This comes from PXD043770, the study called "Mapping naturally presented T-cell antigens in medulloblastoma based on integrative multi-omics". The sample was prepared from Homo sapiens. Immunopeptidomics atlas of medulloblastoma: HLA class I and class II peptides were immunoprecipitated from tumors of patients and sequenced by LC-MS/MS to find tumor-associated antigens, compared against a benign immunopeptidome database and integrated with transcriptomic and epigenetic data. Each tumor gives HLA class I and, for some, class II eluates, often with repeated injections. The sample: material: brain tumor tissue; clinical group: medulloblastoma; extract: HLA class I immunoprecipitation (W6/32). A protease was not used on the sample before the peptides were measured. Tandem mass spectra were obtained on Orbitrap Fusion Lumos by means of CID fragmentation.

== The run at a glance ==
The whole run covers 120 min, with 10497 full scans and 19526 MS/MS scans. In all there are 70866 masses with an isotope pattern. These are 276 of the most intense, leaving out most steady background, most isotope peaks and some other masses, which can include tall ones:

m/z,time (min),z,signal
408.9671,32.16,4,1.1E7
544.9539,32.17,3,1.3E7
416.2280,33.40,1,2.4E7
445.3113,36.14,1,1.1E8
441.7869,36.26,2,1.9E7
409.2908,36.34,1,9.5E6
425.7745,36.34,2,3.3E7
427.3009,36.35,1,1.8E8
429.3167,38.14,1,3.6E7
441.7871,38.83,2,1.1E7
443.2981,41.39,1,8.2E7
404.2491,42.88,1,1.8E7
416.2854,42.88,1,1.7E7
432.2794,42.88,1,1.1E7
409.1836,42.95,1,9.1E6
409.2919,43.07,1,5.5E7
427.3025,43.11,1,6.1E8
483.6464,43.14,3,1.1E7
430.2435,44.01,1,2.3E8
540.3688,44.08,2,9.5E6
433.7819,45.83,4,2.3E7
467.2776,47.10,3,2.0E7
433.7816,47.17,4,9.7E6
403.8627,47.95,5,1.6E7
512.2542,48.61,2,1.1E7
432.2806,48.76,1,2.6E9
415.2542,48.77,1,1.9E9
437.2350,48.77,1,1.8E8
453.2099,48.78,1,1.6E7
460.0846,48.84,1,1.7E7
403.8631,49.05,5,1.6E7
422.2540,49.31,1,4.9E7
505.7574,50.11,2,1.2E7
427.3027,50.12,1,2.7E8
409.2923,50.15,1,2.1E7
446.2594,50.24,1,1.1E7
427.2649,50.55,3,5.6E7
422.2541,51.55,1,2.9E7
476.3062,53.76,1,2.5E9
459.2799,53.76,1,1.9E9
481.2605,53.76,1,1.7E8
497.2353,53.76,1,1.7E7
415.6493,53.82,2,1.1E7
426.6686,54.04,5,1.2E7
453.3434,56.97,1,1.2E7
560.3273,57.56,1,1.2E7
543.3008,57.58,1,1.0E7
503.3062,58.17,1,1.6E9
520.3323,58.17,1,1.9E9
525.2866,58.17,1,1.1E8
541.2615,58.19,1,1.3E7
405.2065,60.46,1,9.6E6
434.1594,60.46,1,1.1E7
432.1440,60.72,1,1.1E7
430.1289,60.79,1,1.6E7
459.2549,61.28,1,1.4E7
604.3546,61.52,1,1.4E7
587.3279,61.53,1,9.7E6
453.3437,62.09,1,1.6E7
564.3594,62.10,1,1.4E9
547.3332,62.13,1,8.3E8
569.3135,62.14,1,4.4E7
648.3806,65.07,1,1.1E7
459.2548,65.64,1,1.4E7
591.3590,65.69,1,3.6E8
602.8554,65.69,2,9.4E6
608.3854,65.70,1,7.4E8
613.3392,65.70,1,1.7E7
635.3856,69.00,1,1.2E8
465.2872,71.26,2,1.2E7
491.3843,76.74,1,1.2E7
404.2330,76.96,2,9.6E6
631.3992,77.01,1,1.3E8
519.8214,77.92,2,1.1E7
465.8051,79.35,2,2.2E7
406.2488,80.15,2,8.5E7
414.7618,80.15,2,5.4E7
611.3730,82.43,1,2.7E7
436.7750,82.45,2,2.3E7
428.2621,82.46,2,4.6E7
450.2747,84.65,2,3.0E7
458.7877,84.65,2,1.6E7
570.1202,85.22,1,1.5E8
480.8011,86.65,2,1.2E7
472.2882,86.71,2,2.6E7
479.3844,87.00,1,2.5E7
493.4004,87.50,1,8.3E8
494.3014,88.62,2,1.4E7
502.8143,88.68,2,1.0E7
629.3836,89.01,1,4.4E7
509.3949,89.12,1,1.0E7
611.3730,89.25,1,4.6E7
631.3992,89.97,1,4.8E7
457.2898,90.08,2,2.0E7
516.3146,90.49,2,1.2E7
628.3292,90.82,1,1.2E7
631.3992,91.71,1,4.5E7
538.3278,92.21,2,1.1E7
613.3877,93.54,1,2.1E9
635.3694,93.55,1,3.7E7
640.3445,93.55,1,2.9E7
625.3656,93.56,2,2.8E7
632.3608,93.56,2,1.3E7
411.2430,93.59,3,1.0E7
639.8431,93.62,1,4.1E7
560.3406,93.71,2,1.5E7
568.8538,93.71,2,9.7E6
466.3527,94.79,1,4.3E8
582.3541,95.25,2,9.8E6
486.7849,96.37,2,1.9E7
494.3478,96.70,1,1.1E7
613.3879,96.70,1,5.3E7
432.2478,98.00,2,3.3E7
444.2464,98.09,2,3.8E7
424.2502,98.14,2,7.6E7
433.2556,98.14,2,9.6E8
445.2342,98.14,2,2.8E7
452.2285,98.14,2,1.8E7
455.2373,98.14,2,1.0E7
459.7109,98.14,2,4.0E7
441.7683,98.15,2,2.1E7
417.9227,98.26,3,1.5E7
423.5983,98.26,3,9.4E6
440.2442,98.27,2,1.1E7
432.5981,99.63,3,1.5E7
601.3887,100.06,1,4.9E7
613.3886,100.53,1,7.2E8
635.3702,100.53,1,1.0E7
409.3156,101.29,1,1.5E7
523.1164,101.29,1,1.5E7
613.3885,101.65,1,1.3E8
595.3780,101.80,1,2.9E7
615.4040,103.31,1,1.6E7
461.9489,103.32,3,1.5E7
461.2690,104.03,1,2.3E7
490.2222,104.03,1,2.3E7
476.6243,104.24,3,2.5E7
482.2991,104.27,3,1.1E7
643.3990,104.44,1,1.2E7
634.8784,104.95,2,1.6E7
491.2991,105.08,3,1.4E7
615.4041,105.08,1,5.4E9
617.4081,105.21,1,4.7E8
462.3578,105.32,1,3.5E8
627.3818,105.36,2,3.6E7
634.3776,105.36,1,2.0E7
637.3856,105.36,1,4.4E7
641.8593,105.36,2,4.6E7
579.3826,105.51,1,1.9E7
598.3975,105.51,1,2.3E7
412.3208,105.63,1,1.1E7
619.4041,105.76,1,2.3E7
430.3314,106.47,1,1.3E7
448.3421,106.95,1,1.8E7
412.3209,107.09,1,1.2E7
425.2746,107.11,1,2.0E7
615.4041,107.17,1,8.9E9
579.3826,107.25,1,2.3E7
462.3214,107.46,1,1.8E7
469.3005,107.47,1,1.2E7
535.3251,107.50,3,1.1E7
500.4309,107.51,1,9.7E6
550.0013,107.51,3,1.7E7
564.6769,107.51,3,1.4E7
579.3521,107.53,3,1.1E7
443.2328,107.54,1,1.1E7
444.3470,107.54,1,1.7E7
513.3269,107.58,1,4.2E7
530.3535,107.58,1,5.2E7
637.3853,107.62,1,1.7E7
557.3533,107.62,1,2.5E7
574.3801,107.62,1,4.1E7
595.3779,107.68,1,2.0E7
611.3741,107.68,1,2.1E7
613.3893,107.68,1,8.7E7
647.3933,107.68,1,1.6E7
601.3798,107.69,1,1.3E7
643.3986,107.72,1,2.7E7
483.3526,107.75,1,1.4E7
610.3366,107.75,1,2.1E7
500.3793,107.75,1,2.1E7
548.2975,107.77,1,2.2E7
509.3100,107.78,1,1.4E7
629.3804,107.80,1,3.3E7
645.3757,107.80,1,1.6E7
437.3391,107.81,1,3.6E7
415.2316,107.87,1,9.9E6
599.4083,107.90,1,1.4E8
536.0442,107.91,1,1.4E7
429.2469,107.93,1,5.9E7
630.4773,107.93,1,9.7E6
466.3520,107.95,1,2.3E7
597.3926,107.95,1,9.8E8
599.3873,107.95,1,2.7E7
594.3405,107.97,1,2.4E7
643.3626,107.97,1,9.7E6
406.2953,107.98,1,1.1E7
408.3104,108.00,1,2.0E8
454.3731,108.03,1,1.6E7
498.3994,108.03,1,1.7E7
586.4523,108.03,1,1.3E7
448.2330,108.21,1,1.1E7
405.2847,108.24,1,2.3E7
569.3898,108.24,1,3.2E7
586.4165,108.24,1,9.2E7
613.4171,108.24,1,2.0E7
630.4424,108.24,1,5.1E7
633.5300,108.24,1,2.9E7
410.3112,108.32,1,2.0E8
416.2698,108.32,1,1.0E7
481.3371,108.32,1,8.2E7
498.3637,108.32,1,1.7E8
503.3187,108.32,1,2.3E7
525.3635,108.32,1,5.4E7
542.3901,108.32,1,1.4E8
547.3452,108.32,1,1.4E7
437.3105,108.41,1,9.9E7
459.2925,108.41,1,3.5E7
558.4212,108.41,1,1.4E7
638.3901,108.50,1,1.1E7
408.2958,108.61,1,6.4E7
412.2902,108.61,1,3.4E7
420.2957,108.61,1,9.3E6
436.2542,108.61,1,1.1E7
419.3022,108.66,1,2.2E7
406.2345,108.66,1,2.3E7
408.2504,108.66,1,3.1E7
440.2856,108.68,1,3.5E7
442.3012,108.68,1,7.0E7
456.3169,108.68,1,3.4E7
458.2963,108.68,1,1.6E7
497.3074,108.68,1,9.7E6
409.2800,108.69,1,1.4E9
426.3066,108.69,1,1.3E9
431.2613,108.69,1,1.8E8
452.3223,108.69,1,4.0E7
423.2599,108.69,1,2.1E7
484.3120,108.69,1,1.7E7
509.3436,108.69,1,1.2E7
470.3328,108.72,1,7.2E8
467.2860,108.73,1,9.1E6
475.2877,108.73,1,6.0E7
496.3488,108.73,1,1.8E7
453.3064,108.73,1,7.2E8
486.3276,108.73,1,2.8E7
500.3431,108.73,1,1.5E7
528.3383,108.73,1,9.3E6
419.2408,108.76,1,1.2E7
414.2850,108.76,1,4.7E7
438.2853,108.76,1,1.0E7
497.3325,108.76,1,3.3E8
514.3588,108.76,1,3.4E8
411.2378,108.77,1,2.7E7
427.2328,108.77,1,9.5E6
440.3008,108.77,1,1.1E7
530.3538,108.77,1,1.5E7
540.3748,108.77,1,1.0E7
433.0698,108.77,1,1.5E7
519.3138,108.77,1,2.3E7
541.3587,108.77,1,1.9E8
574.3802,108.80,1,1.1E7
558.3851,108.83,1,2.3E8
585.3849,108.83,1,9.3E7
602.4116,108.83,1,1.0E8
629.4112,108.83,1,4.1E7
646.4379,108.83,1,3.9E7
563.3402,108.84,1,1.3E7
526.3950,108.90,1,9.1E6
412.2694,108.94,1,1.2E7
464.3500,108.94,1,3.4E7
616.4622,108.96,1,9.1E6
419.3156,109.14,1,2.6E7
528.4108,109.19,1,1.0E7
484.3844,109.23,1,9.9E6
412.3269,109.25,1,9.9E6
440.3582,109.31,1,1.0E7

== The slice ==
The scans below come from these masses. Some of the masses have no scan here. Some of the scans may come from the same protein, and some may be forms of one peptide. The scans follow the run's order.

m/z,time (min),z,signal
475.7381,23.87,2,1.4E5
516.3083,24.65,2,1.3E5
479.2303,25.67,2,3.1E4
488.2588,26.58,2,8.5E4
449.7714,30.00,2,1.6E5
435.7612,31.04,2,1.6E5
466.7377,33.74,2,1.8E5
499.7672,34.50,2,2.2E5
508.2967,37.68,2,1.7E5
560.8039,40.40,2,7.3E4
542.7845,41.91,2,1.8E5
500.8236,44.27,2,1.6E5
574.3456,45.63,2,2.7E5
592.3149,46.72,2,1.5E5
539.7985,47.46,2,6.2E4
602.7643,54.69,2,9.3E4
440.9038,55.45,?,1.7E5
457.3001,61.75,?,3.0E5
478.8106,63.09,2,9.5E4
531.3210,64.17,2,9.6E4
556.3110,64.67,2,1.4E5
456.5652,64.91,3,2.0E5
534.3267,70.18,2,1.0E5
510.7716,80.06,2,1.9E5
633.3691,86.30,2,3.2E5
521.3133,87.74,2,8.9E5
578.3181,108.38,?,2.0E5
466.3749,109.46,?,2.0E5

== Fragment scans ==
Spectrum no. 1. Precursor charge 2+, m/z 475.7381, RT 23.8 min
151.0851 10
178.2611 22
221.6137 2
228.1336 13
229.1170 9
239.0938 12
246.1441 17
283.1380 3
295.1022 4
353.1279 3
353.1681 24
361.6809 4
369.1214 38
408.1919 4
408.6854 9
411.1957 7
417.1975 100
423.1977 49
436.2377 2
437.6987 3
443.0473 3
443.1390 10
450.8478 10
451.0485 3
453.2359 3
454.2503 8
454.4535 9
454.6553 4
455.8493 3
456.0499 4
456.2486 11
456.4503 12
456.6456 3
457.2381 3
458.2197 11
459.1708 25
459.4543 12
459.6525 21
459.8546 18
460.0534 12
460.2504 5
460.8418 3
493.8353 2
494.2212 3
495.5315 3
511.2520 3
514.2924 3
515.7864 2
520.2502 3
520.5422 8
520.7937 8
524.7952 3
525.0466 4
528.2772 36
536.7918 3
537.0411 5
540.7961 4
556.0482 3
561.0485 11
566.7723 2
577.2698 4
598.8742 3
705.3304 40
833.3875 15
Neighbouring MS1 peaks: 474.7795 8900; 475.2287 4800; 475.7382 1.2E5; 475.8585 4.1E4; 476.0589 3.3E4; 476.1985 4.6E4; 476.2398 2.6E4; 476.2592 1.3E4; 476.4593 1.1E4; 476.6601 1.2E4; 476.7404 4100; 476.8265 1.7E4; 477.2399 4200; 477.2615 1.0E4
Call: HVDAPGQQV
Confidence in the match: firm
Not ruled out: nothing close
Protein: Protein NDRG4 (NDRG4, Q9ULP0)
Fragment ions: 246.1441 (y2), 528.2772 (y5), 423.1977 (b4), 520.2502 (b5), 577.2698 (b6), 705.3304 (b7), 353.1681 (b7++), 833.3875 (b8), 417.1975 (b8++), 228.1336 (y2-H2O), 229.1170 (y2-NH3), 511.2520 (y5-NH3), 408.1919 (b8-H2O++), 408.6854 (b8-NH3++), 283.1380 (internal-PGQ), 411.1957 (internal-PGQQ)

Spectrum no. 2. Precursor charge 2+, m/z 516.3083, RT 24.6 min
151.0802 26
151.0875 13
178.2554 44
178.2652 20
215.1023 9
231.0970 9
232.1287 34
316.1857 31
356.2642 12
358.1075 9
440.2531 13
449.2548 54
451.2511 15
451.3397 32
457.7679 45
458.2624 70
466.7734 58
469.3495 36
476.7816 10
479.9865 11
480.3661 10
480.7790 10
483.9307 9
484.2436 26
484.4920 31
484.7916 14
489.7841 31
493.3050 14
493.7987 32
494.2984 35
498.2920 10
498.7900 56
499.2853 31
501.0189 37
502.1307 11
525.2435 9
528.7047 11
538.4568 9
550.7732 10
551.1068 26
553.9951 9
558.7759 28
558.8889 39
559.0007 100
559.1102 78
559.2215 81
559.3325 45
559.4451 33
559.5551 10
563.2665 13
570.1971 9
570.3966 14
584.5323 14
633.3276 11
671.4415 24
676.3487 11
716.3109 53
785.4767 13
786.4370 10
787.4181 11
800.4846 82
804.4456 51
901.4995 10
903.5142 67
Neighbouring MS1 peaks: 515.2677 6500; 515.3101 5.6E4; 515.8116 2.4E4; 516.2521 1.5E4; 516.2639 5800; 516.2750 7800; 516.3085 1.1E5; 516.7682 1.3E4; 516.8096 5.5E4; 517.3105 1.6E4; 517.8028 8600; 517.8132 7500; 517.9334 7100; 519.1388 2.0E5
Call: KVKITTENV
Confidence in the match: firm
Not ruled out: nothing close
Protein: Kelch-like protein 24 (KLHL24, Q6TFL4)
Fragment ions: 232.1287 (y2), 563.2665 (y5), 676.3487 (y6), 804.4456 (y7), 903.5142 (y8), 356.2642 (b3), 469.3495 (b4), 570.3966 (b5), 671.4415 (b6), 800.4846 (b7), 457.7679 (b8++), 215.1023 (y2-NH3), 786.4370 (y7-H2O), 787.4181 (y7-NH3), 451.3397 (b4-H2O), 449.2548 (b8-NH3++), 316.1857 (internal-ITT)

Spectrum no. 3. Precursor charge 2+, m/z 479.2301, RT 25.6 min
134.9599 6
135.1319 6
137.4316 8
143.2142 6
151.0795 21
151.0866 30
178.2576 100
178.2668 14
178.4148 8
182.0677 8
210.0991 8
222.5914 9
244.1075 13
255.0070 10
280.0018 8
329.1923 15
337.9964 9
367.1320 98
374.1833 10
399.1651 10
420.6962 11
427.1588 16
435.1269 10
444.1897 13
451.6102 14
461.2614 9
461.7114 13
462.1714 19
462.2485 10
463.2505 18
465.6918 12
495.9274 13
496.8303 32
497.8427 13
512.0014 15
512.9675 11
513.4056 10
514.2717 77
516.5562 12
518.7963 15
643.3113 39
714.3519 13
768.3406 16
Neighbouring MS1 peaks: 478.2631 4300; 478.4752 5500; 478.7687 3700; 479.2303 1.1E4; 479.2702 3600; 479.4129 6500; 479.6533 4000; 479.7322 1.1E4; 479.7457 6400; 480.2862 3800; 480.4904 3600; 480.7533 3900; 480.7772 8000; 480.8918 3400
Call: WGAEGQRPG
Confidence in the match: firm
Not ruled out: nothing close
Protein: Myelin basic protein (MBP, P02686)
Fragment ions: 329.1923 (y3), 514.2717 (y5), 643.3113 (y6), 714.3519 (y7), 244.1075 (b2), 444.1897 (b4), 768.3406 (b7-NH3)

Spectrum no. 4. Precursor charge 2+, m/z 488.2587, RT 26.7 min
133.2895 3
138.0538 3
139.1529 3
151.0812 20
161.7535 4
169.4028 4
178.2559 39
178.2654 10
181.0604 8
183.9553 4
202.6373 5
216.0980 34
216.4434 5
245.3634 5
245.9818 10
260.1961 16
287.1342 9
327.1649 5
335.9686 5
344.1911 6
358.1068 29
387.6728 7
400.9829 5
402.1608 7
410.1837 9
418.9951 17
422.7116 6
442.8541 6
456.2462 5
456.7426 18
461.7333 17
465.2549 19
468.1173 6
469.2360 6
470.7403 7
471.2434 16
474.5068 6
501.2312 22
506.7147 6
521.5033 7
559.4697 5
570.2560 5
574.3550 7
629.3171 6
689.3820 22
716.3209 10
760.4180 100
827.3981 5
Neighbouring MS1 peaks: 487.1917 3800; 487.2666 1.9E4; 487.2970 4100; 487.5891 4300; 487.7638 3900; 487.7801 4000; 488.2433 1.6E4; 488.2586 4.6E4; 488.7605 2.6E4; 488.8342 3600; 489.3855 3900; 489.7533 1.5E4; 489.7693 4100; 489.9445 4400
Call: SQADVSQKL
Confidence in the match: firm
Not ruled out: nothing close
Protein: Leucine zipper putative tumor suppressor 3 (LZTS3, O60299)
Fragment ions: 260.1961 (y2), 574.3550 (y5), 689.3820 (y6), 760.4180 (y7), 216.0980 (b2), 287.1342 (b3), 402.1608 (b4), 501.2312 (b5), 716.3209 (b7), 422.7116 (b8++), 570.2560 (b6-H2O), 344.1911 (internal-SQK)

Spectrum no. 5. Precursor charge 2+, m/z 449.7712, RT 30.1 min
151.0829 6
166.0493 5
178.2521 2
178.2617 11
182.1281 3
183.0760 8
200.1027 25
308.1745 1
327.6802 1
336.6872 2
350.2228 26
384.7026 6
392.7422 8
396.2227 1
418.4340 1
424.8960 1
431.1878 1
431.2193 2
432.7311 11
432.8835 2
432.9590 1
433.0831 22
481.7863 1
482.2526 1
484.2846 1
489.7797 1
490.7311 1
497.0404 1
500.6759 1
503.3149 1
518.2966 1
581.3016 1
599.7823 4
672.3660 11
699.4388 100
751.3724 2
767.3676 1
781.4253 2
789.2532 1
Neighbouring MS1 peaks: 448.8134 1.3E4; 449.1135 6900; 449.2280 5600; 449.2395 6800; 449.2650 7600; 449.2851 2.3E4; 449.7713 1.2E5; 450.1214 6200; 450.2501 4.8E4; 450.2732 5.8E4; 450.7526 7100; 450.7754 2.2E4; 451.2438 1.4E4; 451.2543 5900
Call: AQPVVKASV
Confidence in the match: fair
Not ruled out: nothing close
Protein: Integrin alpha-IIb (ITGA2B, P08514), if the peptide is right
Fragment ions: 503.3149 (y5), 699.4388 (y7), 350.2228 (y7++), 200.1027 (b2), 396.2227 (b4), 183.0760 (b2-NH3)

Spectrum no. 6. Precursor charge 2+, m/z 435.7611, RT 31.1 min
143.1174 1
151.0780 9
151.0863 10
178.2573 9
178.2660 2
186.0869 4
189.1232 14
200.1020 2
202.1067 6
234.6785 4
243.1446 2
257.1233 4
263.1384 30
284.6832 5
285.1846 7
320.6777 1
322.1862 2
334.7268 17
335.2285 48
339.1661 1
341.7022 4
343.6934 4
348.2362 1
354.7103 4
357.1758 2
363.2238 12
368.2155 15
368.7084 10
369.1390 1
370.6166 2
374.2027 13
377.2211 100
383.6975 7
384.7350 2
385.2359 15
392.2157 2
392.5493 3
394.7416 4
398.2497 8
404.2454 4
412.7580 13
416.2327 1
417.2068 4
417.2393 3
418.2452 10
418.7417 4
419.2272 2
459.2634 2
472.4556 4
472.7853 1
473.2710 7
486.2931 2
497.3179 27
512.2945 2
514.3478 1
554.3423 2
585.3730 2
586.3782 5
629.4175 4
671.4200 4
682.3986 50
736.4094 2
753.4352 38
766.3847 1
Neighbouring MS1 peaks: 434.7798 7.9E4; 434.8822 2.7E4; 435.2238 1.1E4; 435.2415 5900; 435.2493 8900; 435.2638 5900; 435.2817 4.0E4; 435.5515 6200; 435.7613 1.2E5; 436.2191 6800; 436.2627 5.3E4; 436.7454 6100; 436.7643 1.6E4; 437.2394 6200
Call: RIGAVGQAV
Confidence in the match: firm
Not ruled out: nothing close
Protein: SUN domain-containing protein 1 (SUN1, O94901)
Fragment ions: 189.1232 (y2), 374.2027 (y4), 473.2710 (y5), 398.2497 (b4), 497.3179 (b5), 554.3423 (b6), 682.3986 (b7), 341.7022 (b7++), 753.4352 (b8), 377.2211 (b8++), 357.1758 (y4-NH3), 736.4094 (b8-NH3), 368.2155 (b8-H2O++), 368.7084 (b8-NH3++), 186.0869 (internal-GQ), 200.1020 (internal-QA), 257.1233 (internal-GQA)

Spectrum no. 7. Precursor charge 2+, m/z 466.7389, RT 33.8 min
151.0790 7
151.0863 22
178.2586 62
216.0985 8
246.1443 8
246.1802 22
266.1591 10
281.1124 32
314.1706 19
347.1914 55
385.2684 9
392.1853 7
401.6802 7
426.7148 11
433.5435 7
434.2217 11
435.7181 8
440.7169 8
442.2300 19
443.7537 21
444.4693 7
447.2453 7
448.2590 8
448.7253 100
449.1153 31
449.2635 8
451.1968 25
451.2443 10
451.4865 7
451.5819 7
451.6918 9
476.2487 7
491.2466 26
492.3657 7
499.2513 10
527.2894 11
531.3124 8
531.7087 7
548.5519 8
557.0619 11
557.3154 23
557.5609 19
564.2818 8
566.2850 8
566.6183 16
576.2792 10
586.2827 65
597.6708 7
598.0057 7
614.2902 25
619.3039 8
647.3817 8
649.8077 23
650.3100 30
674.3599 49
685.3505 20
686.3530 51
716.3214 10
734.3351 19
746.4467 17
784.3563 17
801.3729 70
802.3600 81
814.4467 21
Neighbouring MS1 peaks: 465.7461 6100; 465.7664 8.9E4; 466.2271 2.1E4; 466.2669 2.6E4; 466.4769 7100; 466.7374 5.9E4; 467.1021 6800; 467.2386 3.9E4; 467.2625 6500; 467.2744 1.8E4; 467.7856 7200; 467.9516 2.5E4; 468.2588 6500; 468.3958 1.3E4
Call: VVDQGSTNL
Confidence in the match: firm
Not ruled out: nothing close
Protein: Gamma-adducin (ADD3, Q9UEY8)
Fragment ions: 246.1443 (y2), 347.1914 (y3), 434.2217 (y4), 491.2466 (y5), 619.3039 (y6), 734.3351 (y7), 314.1706 (b3), 442.2300 (b4), 499.2513 (b5), 586.2827 (b6), 801.3729 (b8), 716.3214 (y7-H2O)

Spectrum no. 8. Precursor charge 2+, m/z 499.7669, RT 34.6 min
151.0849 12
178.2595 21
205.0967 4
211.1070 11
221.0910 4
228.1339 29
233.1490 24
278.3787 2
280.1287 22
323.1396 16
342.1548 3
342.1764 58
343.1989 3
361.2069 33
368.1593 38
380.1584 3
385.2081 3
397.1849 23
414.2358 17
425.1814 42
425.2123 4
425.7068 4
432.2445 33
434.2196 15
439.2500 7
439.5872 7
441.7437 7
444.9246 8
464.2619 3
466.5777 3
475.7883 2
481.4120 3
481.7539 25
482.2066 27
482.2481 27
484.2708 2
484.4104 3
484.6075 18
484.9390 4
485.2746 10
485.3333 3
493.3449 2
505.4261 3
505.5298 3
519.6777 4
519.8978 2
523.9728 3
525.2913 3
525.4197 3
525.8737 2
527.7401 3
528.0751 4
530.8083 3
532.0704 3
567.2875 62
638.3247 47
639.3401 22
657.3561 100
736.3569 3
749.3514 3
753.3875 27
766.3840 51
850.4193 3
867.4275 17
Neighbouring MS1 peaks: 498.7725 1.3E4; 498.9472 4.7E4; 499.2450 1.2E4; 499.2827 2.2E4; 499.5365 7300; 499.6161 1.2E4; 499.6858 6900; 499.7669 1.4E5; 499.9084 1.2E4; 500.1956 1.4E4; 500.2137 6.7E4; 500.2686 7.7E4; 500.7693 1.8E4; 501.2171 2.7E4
Call: VQNPQAQTI
Confidence in the match: firm
Not ruled out: nothing close
Protein: Transcription factor Sp1 (SP1, P08047)
Fragment ions: 233.1490 (y2), 361.2069 (y3), 432.2445 (y4), 657.3561 (y6), 228.1339 (b2), 342.1764 (b3), 567.2875 (b5), 638.3247 (b6), 766.3840 (b7), 867.4275 (b8), 343.1989 (y3-H2O), 414.2358 (y4-H2O), 639.3401 (y6-H2O), 753.3875 (y7-H2O), 211.1070 (b2-NH3), 749.3514 (b7-NH3), 425.2123 (internal-PQAQ)

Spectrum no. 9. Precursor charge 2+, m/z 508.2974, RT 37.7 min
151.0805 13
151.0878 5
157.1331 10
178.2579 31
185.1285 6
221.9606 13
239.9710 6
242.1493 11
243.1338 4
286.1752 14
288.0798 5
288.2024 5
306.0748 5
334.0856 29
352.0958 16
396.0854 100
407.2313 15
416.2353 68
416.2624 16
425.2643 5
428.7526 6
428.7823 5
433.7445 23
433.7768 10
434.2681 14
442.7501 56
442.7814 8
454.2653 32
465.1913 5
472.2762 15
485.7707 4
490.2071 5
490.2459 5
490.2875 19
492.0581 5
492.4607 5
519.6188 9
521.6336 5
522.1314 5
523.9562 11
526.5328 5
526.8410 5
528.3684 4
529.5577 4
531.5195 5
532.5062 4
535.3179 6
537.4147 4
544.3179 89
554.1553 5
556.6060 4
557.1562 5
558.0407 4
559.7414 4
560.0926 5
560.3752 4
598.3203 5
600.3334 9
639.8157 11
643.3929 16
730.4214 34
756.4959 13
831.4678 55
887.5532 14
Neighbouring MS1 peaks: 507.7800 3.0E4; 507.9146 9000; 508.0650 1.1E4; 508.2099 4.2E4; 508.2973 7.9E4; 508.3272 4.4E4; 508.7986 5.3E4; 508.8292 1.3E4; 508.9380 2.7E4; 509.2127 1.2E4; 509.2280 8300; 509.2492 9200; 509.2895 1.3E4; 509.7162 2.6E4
Call: AITSVQQRL
Confidence in the match: firm
Not ruled out: nothing close
Protein: Eukaryotic peptide chain release factor subunit 1 (ETF1, P62495)
Fragment ions: 288.2024 (y2), 416.2624 (y3), 544.3179 (y4), 643.3929 (y5), 730.4214 (y6), 831.4678 (y7), 416.2353 (y7++), 185.1285 (b2), 286.1752 (b3), 472.2762 (b5), 600.3334 (b6), 442.7501 (b8++), 407.2313 (y7-H2O++), 454.2653 (b5-H2O), 433.7445 (b8-H2O++), 157.1331 (a2)

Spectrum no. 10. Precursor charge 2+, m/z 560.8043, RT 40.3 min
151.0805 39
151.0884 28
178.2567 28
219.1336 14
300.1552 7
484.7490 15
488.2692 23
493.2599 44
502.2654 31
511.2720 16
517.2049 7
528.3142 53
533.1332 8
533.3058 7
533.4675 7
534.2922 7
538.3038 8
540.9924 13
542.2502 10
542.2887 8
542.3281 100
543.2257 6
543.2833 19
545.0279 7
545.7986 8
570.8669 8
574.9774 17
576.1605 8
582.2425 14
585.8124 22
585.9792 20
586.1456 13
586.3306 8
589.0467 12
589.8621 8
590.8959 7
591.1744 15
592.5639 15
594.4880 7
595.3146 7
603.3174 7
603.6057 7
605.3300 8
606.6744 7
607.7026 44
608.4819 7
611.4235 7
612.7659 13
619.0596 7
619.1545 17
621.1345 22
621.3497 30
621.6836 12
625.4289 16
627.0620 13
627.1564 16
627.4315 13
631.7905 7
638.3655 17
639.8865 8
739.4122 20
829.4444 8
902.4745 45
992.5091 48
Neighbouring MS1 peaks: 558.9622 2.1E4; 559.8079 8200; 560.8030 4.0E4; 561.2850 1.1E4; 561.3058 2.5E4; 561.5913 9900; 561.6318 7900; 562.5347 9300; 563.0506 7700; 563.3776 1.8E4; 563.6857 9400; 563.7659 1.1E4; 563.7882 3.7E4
Call: KYKAFTYTV
Confidence in the match: good
Not ruled out: nothing close
Protein: Gamma-adducin (ADD3, Q9UEY8)
Fragment ions: 219.1336 (y2), 829.4444 (y7), 992.5091 (y8), 638.3655 (b5), 739.4122 (b6), 902.4745 (b7), 502.2654 (b8++), 493.2599 (b8-H2O++)

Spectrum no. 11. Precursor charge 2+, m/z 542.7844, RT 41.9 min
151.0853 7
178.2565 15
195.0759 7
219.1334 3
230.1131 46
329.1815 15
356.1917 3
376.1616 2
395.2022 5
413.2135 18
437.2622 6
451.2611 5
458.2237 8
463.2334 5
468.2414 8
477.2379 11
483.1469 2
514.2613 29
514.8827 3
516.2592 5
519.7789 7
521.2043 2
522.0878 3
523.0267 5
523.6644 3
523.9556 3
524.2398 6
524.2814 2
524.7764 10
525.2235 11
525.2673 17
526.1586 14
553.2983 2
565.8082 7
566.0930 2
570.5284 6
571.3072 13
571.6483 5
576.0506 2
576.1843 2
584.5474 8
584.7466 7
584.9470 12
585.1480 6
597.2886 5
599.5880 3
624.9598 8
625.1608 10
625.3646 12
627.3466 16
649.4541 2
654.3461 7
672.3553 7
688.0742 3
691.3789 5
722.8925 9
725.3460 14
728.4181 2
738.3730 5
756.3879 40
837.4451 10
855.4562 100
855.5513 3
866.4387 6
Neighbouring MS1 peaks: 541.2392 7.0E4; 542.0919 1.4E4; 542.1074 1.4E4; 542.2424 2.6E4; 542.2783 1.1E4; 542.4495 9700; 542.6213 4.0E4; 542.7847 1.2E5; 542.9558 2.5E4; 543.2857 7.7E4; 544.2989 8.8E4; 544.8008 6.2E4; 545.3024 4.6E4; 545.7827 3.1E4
Call: TQVELTGHSI
Confidence in the match: firm
Not ruled out: nothing close
Protein: Endothelial PAS domain-containing protein 1 (EPAS1, Q99814)
Fragment ions: 219.1334 (y2), 356.1917 (y3), 413.2135 (y4), 514.2613 (y5), 627.3466 (y6), 756.3879 (y7), 855.4562 (y8), 230.1131 (b2), 329.1815 (b3), 458.2237 (b4), 571.3072 (b5), 672.3553 (b6), 866.4387 (b8), 477.2379 (b9++), 395.2022 (y4-H2O), 738.3730 (y7-H2O), 837.4451 (y8-H2O), 553.2983 (b5-H2O), 654.3461 (b6-H2O)

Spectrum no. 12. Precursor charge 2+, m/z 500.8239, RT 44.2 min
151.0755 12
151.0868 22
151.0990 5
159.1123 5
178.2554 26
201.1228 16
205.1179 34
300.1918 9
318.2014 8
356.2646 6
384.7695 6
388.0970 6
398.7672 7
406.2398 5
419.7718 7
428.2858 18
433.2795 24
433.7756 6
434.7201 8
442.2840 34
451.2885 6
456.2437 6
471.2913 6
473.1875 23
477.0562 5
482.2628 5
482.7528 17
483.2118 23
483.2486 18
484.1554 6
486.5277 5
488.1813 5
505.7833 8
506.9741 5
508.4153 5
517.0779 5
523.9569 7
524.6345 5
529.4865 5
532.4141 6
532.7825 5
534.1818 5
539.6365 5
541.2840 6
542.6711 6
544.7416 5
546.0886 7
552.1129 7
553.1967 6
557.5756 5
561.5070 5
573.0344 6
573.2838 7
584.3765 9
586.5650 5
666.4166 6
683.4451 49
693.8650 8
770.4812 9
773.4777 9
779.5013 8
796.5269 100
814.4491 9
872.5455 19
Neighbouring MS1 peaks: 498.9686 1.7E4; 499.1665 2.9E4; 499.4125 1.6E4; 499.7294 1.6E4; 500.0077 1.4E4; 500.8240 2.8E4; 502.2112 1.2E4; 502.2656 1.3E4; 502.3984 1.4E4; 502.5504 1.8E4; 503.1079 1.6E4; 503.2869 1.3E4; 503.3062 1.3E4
Call: KVKDLVLSV
Confidence in the match: firm
Not ruled out: nothing close
Protein: Spliceosome associated factor 3, U4/U6 recycling protein (SART3, Q15020)
Fragment ions: 205.1179 (y2), 318.2014 (y3), 773.4777 (y7), 872.5455 (y8), 356.2646 (b3), 471.2913 (b4), 584.3765 (b5), 683.4451 (b6), 796.5269 (b7), 398.7672 (b7++), 442.2840 (b8++), 300.1918 (y3-H2O), 666.4166 (b6-NH3), 779.5013 (b7-NH3), 433.2795 (b8-H2O++), 201.1228 (internal-LS)

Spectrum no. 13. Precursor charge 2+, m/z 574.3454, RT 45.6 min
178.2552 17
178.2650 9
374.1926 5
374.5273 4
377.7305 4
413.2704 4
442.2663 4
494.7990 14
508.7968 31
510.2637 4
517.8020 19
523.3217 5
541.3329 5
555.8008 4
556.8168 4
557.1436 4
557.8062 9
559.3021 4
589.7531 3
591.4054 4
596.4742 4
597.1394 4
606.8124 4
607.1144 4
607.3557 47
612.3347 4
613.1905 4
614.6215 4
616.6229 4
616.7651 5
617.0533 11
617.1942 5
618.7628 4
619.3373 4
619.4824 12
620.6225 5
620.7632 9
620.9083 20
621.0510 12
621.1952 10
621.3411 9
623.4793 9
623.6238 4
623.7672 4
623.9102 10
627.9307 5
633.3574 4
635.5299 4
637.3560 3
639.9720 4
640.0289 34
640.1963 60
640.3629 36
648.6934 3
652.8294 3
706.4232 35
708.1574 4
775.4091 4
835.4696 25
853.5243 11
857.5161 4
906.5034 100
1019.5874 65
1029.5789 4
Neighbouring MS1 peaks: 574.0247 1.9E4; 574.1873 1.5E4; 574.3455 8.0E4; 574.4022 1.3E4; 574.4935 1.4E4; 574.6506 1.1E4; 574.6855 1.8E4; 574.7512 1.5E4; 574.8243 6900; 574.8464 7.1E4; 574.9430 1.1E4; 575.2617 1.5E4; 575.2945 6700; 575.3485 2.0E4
Call: KLAEVGRVYL
Confidence in the match: firm
Not ruled out: nothing close
Protein: Integrin alpha-IIb (ITGA2B, P08514)
Fragment ions: 607.3557 (y5), 706.4232 (y6), 835.4696 (y7), 906.5034 (y8), 1019.5874 (y9), 442.2663 (b4), 541.3329 (b5), 377.7305 (b7++), 853.5243 (b8), 508.7968 (b9++), 523.3217 (b5-H2O)

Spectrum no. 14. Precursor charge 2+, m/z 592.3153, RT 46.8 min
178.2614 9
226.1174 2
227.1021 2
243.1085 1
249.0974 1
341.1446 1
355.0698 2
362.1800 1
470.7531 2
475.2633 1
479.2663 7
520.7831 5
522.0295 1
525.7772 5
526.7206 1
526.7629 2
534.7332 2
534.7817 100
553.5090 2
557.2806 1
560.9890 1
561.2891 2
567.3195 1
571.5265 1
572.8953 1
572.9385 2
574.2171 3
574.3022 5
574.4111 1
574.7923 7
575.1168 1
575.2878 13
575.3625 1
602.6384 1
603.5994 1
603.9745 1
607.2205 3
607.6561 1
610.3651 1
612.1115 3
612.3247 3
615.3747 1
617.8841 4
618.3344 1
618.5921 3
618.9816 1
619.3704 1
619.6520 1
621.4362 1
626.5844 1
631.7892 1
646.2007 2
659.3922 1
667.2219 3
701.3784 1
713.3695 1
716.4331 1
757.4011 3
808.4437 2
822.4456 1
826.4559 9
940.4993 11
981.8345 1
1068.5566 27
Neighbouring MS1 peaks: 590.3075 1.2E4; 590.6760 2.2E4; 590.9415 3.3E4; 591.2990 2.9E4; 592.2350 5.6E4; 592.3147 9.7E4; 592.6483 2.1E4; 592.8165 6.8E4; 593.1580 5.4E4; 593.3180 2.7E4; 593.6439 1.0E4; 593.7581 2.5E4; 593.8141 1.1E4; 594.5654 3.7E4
Call: (pyro)-QHLLHTLNQP
Confidence in the match: firm
Not ruled out: nothing close
Protein: Alpha-1-antiproteinase (SERPINA1, P34955, Bos taurus), a common contaminant
Fragment ions: 822.4456 (y7), 249.0974 (b2), 362.1800 (b3), 475.2633 (b4), 612.3247 (b5), 713.3695 (b6), 826.4559 (b7), 940.4993 (b8), 470.7531 (b8++), 1068.5566 (b9), 534.7817 (b9++), 226.1174 (y2-H2O), 227.1021 (y2-NH3), 341.1446 (y3-NH3), 808.4437 (b7-H2O), 525.7772 (b9-H2O++), 243.1085 (internal-NQ)

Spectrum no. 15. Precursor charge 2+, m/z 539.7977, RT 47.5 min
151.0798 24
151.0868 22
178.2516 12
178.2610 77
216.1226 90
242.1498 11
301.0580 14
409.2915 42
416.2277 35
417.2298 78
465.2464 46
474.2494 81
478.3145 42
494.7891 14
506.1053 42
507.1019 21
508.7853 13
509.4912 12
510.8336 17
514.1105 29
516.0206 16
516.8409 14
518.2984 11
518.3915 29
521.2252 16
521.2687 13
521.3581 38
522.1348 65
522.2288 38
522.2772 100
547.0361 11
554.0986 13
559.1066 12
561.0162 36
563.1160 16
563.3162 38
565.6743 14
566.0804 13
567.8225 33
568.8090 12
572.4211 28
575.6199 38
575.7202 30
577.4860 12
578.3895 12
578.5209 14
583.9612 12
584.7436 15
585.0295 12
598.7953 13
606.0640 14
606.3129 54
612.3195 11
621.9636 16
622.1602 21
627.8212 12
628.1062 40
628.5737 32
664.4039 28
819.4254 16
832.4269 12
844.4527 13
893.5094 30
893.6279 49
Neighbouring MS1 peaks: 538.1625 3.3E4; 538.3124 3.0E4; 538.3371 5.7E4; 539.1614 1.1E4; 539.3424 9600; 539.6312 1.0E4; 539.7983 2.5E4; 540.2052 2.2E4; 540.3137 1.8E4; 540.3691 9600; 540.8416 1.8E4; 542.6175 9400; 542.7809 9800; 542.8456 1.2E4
Call: GQTQYKLQL
Confidence in the match: good
Not ruled out: nothing close
Protein: Trafficking protein particle complex subunit 8 (TRAPPC8, Q9Y2L5)
Fragment ions: 664.4039 (y5), 893.5094 (y7), 819.4254 (b7), 474.2494 (b8++), 242.1498 (y2-H2O), 465.2464 (b8-H2O++)

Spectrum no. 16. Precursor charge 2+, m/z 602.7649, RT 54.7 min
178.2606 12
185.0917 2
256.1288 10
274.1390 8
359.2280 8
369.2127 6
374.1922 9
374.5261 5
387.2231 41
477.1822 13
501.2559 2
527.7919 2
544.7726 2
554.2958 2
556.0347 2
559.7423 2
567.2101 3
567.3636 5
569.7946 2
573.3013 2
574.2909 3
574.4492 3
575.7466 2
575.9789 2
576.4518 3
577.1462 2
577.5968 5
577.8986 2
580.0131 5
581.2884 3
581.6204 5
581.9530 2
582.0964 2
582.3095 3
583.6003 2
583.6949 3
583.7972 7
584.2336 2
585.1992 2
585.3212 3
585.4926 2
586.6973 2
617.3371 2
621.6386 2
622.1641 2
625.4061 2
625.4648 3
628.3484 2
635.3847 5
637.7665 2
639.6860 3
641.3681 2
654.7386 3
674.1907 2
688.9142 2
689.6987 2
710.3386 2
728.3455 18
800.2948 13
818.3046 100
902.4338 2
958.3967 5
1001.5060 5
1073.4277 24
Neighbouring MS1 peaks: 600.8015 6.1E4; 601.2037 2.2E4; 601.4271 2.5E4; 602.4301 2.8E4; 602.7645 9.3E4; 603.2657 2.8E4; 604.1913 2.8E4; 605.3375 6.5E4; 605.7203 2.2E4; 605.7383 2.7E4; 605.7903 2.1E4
Call: TTALPDEDDDL
Confidence in the match: firm
Not ruled out: nothing close
Protein: GTP-binding nuclear protein Ran (RAN, P62826)
Fragment ions: 477.1822 (y4), 818.3046 (y7), 274.1390 (b3), 387.2231 (b4), 728.3455 (b7), 958.3967 (b9), 1073.4277 (b10), 800.2948 (y7-H2O), 185.0917 (b2-H2O), 256.1288 (b3-H2O), 369.2127 (b4-H2O), 581.2884 (b6-H2O), 710.3386 (b7-H2O), 359.2280 (a4)

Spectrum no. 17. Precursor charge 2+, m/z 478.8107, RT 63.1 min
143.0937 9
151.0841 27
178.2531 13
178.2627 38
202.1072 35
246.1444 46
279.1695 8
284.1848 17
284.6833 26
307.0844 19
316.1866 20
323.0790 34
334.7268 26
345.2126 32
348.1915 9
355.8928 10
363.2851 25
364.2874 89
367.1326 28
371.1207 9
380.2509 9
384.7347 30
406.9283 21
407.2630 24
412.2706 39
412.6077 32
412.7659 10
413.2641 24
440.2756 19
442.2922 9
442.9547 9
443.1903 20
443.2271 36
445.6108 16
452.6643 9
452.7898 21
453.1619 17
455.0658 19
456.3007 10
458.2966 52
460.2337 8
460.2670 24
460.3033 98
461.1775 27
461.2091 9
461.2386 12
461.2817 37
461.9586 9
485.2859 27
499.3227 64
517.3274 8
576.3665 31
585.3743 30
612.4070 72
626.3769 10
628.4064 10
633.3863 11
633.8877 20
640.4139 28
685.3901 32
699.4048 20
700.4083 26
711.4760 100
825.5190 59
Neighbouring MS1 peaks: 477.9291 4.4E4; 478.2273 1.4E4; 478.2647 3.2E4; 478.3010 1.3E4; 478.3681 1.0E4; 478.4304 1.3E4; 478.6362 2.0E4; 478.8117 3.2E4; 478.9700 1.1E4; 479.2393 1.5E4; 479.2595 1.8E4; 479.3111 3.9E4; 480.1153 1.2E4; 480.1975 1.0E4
Call: KISGLIVNI
Confidence in the match: good
Not ruled out: nothing close
Protein: High affinity cationic amino acid transporter 1 (SLC7A1, P30825)
Fragment ions: 246.1444 (y2), 345.2126 (y3), 458.2966 (y4), 628.4064 (y6), 499.3227 (b5), 612.4070 (b6), 711.4760 (b7), 825.5190 (b8), 413.2641 (b8++)

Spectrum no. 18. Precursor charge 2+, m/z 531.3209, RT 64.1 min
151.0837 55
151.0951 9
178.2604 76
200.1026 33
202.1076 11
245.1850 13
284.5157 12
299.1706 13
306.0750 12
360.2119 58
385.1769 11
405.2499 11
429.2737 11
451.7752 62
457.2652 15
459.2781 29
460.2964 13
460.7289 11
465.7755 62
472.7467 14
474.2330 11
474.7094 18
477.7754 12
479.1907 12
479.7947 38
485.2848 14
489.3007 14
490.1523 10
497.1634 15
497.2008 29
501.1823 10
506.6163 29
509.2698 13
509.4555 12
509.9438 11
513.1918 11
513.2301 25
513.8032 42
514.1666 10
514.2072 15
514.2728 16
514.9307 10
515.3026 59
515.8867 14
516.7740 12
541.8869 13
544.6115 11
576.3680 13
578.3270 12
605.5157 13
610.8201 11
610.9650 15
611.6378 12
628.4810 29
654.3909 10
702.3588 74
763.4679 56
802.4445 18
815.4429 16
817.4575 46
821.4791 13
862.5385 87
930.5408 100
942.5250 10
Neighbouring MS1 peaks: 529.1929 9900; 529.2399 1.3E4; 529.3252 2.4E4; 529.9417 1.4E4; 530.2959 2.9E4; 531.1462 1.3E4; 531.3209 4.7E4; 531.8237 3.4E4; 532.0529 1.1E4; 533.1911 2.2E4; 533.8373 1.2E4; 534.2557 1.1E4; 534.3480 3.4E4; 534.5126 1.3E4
Call: AQVNLKYLL
Confidence in the match: firm
Not ruled out: nothing close
Protein: Poly [ADP-ribose] polymerase 1 (PARP1, P09874)
Fragment ions: 245.1850 (y2), 763.4679 (y6), 862.5385 (y7), 200.1026 (b2), 299.1706 (b3), 654.3909 (b6), 817.4575 (b7), 930.5408 (b8), 465.7755 (b8++), 509.2698 (b5-NH3), 457.2652 (b8-NH3++), 405.2499 (internal-LKY)

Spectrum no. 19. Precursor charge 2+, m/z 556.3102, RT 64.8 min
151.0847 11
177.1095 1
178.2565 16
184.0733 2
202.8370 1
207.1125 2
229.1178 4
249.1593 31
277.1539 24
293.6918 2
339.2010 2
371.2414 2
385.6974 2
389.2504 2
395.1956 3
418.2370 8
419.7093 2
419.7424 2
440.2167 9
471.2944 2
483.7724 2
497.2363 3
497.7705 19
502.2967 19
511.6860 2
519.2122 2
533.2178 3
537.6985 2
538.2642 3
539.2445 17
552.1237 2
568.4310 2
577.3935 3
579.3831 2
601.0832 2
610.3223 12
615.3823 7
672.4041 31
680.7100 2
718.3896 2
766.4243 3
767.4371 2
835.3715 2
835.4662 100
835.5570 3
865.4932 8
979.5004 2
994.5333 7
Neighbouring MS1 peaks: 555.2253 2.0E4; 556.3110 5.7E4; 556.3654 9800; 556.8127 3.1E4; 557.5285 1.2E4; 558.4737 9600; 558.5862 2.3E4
Call: YLYGIRVEV
Confidence in the match: firm
Not ruled out: nothing close
Protein: 1-acyl-sn-glycerol-3-phosphate acyltransferase alpha (AGPAT1, Q99943)
Fragment ions: 502.2967 (y4), 615.3823 (y5), 672.4041 (y6), 835.4662 (y7), 418.2370 (y7++), 277.1539 (b2), 440.2167 (b3), 497.2363 (b4), 610.3223 (b5), 766.4243 (b6), 865.4932 (b7), 994.5333 (b8), 497.7705 (b8++), 229.1178 (y2-H2O), 249.1593 (a2)

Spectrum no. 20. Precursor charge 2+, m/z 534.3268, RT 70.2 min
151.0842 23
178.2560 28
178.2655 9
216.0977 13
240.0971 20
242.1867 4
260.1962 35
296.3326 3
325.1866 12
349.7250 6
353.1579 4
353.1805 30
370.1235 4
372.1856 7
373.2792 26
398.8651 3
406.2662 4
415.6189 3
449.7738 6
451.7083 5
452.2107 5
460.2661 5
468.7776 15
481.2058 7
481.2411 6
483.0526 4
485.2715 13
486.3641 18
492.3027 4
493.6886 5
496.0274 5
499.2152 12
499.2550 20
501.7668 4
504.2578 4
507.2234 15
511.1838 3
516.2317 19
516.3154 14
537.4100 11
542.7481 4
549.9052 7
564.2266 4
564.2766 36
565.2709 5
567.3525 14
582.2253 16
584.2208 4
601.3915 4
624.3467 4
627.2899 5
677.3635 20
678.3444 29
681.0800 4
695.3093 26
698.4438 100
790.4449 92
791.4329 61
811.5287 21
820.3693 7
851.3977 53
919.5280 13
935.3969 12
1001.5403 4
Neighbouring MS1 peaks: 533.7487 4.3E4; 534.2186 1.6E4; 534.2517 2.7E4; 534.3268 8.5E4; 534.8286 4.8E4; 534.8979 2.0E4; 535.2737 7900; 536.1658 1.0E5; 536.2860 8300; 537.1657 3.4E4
Call: QQLPDILKI
Confidence in the match: firm
Not ruled out: nothing close
Protein: Outer dense fiber protein 2 (ODF2, Q5BJF6)
Fragment ions: 260.1962 (y2), 373.2792 (y3), 486.3641 (y4), 601.3915 (y5), 698.4438 (y6), 349.7250 (y6++), 811.5287 (y7), 406.2662 (y7++), 468.7776 (b8++), 242.1867 (y2-H2O), 240.0971 (b2-NH3), 353.1805 (b3-NH3), 564.2766 (b5-H2O), 677.3635 (b6-H2O), 678.3444 (b6-NH3), 790.4449 (b7-H2O), 791.4329 (b7-NH3), 919.5280 (b8-NH3), 460.2661 (b8-NH3++), 567.3525 (internal-PDILK)

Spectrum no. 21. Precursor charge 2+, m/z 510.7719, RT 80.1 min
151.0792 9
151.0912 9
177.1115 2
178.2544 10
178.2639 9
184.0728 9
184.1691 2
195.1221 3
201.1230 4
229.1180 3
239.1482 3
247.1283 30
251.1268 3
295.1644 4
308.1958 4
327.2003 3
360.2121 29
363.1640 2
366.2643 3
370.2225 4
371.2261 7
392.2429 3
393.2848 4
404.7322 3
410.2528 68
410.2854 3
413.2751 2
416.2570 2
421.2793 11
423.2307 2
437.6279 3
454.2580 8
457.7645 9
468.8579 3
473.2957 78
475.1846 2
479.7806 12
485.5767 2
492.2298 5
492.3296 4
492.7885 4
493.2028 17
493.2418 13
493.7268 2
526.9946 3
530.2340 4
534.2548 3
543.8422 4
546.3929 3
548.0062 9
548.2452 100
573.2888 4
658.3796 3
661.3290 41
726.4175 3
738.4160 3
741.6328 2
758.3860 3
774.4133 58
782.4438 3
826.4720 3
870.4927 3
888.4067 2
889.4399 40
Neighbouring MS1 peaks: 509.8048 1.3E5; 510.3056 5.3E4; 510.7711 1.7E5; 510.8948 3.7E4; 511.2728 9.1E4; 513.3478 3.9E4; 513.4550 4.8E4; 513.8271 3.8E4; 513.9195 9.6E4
Call: SQFGQILDI
Confidence in the match: firm
Not ruled out: nothing close
Protein: U1 small nuclear ribonucleoprotein A (SNRPA, P09012)
Fragment ions: 247.1283 (y2), 360.2121 (y3), 473.2957 (y4), 658.3796 (y6), 363.1640 (b3), 548.2452 (b5), 661.3290 (b6), 774.4133 (b7), 889.4399 (b8), 229.1180 (y2-H2O), 530.2340 (b5-H2O)

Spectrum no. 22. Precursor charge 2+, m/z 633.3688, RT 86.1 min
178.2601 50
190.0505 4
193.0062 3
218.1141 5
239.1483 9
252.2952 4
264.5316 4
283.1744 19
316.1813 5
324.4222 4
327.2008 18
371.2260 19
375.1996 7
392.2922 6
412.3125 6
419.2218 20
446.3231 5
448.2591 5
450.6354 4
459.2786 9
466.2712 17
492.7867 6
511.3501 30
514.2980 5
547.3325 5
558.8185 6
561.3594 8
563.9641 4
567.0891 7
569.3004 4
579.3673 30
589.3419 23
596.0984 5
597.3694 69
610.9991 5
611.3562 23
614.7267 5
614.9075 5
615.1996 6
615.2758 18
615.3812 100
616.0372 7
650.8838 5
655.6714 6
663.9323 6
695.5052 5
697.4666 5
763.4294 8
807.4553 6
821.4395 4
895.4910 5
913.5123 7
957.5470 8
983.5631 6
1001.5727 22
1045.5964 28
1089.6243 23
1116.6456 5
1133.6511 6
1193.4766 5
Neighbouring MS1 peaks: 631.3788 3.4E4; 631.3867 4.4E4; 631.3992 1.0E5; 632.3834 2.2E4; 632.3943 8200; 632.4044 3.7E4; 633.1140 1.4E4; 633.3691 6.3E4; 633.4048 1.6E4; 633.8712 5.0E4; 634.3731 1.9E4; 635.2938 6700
Call: not identified

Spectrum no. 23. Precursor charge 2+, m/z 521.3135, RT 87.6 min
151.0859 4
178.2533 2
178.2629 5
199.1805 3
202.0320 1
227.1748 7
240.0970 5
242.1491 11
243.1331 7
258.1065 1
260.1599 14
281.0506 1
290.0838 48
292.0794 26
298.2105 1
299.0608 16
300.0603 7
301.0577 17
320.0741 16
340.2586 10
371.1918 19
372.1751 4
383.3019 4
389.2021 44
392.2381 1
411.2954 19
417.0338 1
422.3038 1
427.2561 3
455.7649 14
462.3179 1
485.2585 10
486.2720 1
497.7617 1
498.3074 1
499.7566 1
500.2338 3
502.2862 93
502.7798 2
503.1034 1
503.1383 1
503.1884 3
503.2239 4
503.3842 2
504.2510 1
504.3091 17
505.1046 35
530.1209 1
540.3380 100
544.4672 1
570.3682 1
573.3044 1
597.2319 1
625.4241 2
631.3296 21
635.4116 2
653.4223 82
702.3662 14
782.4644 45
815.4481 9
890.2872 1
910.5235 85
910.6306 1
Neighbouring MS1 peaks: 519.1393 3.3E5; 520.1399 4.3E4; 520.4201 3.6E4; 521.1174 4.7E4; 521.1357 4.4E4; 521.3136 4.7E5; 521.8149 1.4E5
Call: ILLAELEQL
Confidence in the match: firm
Not ruled out: nothing close
Protein: Vimentin (VIM, P08670)
Fragment ions: 260.1599 (y2), 389.2021 (y3), 502.2862 (y4), 631.3296 (y5), 702.3662 (y6), 815.4481 (y7), 227.1748 (b2), 340.2586 (b3), 411.2954 (b4), 540.3380 (b5), 653.4223 (b6), 782.4644 (b7), 910.5235 (b8), 242.1491 (y2-H2O), 243.1331 (y2-NH3), 371.1918 (y3-H2O), 372.1751 (y3-NH3), 485.2585 (y4-NH3), 635.4116 (b6-H2O), 199.1805 (a2), 383.3019 (a4), 625.4241 (a6), 240.0970 (internal-EQ-H2O), 258.1065 (internal-EQ), 298.2105 (internal-LLA), 427.2561 (internal-LLAE), 500.2338 (internal-ELEQ)

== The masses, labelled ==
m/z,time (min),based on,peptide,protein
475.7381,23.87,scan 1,HVDAPGQQV,NDRG4
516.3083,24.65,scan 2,KVKITTENV,KLHL24
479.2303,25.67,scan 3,WGAEGQRPG,MBP
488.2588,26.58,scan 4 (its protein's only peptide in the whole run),SQADVSQKL,LZTS3 (rests on one peptide)
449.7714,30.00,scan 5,AQPVVKASV (uncertain),"ITGA2B, if the peptide is right"
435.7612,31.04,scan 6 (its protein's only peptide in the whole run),RIGAVGQAV,SUN1 (rests on one peptide)
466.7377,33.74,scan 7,VVDQGSTNL,ADD3
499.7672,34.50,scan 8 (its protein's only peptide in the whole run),VQNPQAQTI,SP1 (rests on one peptide)
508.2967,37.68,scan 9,AITSVQQRL,ETF1
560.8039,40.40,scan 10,KYKAFTYTV,ADD3
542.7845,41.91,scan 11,TQVELTGHSI,EPAS1
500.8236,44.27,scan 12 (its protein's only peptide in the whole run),KVKDLVLSV,SART3 (rests on one peptide)
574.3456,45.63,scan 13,KLAEVGRVYL,ITGA2B
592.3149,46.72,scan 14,(pyro)-QHLLHTLNQP,"SERPINA1 of Bos taurus, a contaminant"
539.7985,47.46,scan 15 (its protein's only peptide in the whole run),GQTQYKLQL,TRAPPC8 (rests on one peptide)
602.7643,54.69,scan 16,TTALPDEDDDL,RAN
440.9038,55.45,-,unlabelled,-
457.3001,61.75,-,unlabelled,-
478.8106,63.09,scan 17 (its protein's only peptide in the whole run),KISGLIVNI,SLC7A1 (rests on one peptide)
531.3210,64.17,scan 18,AQVNLKYLL,PARP1
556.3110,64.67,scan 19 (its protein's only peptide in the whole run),YLYGIRVEV,AGPAT1 (rests on one peptide)
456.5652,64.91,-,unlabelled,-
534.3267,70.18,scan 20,QQLPDILKI,ODF2
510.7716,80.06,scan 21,SQFGQILDI,SNRPA
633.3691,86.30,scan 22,unlabelled,-
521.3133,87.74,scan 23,ILLAELEQL,VIM
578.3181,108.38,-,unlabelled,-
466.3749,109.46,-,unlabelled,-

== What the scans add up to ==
- Scans 7 and 10: 2 peptides of Gamma-adducin (ADD3, Q9UEY8). These scans cover residues 198-206 and 340-348 of its 706 residues.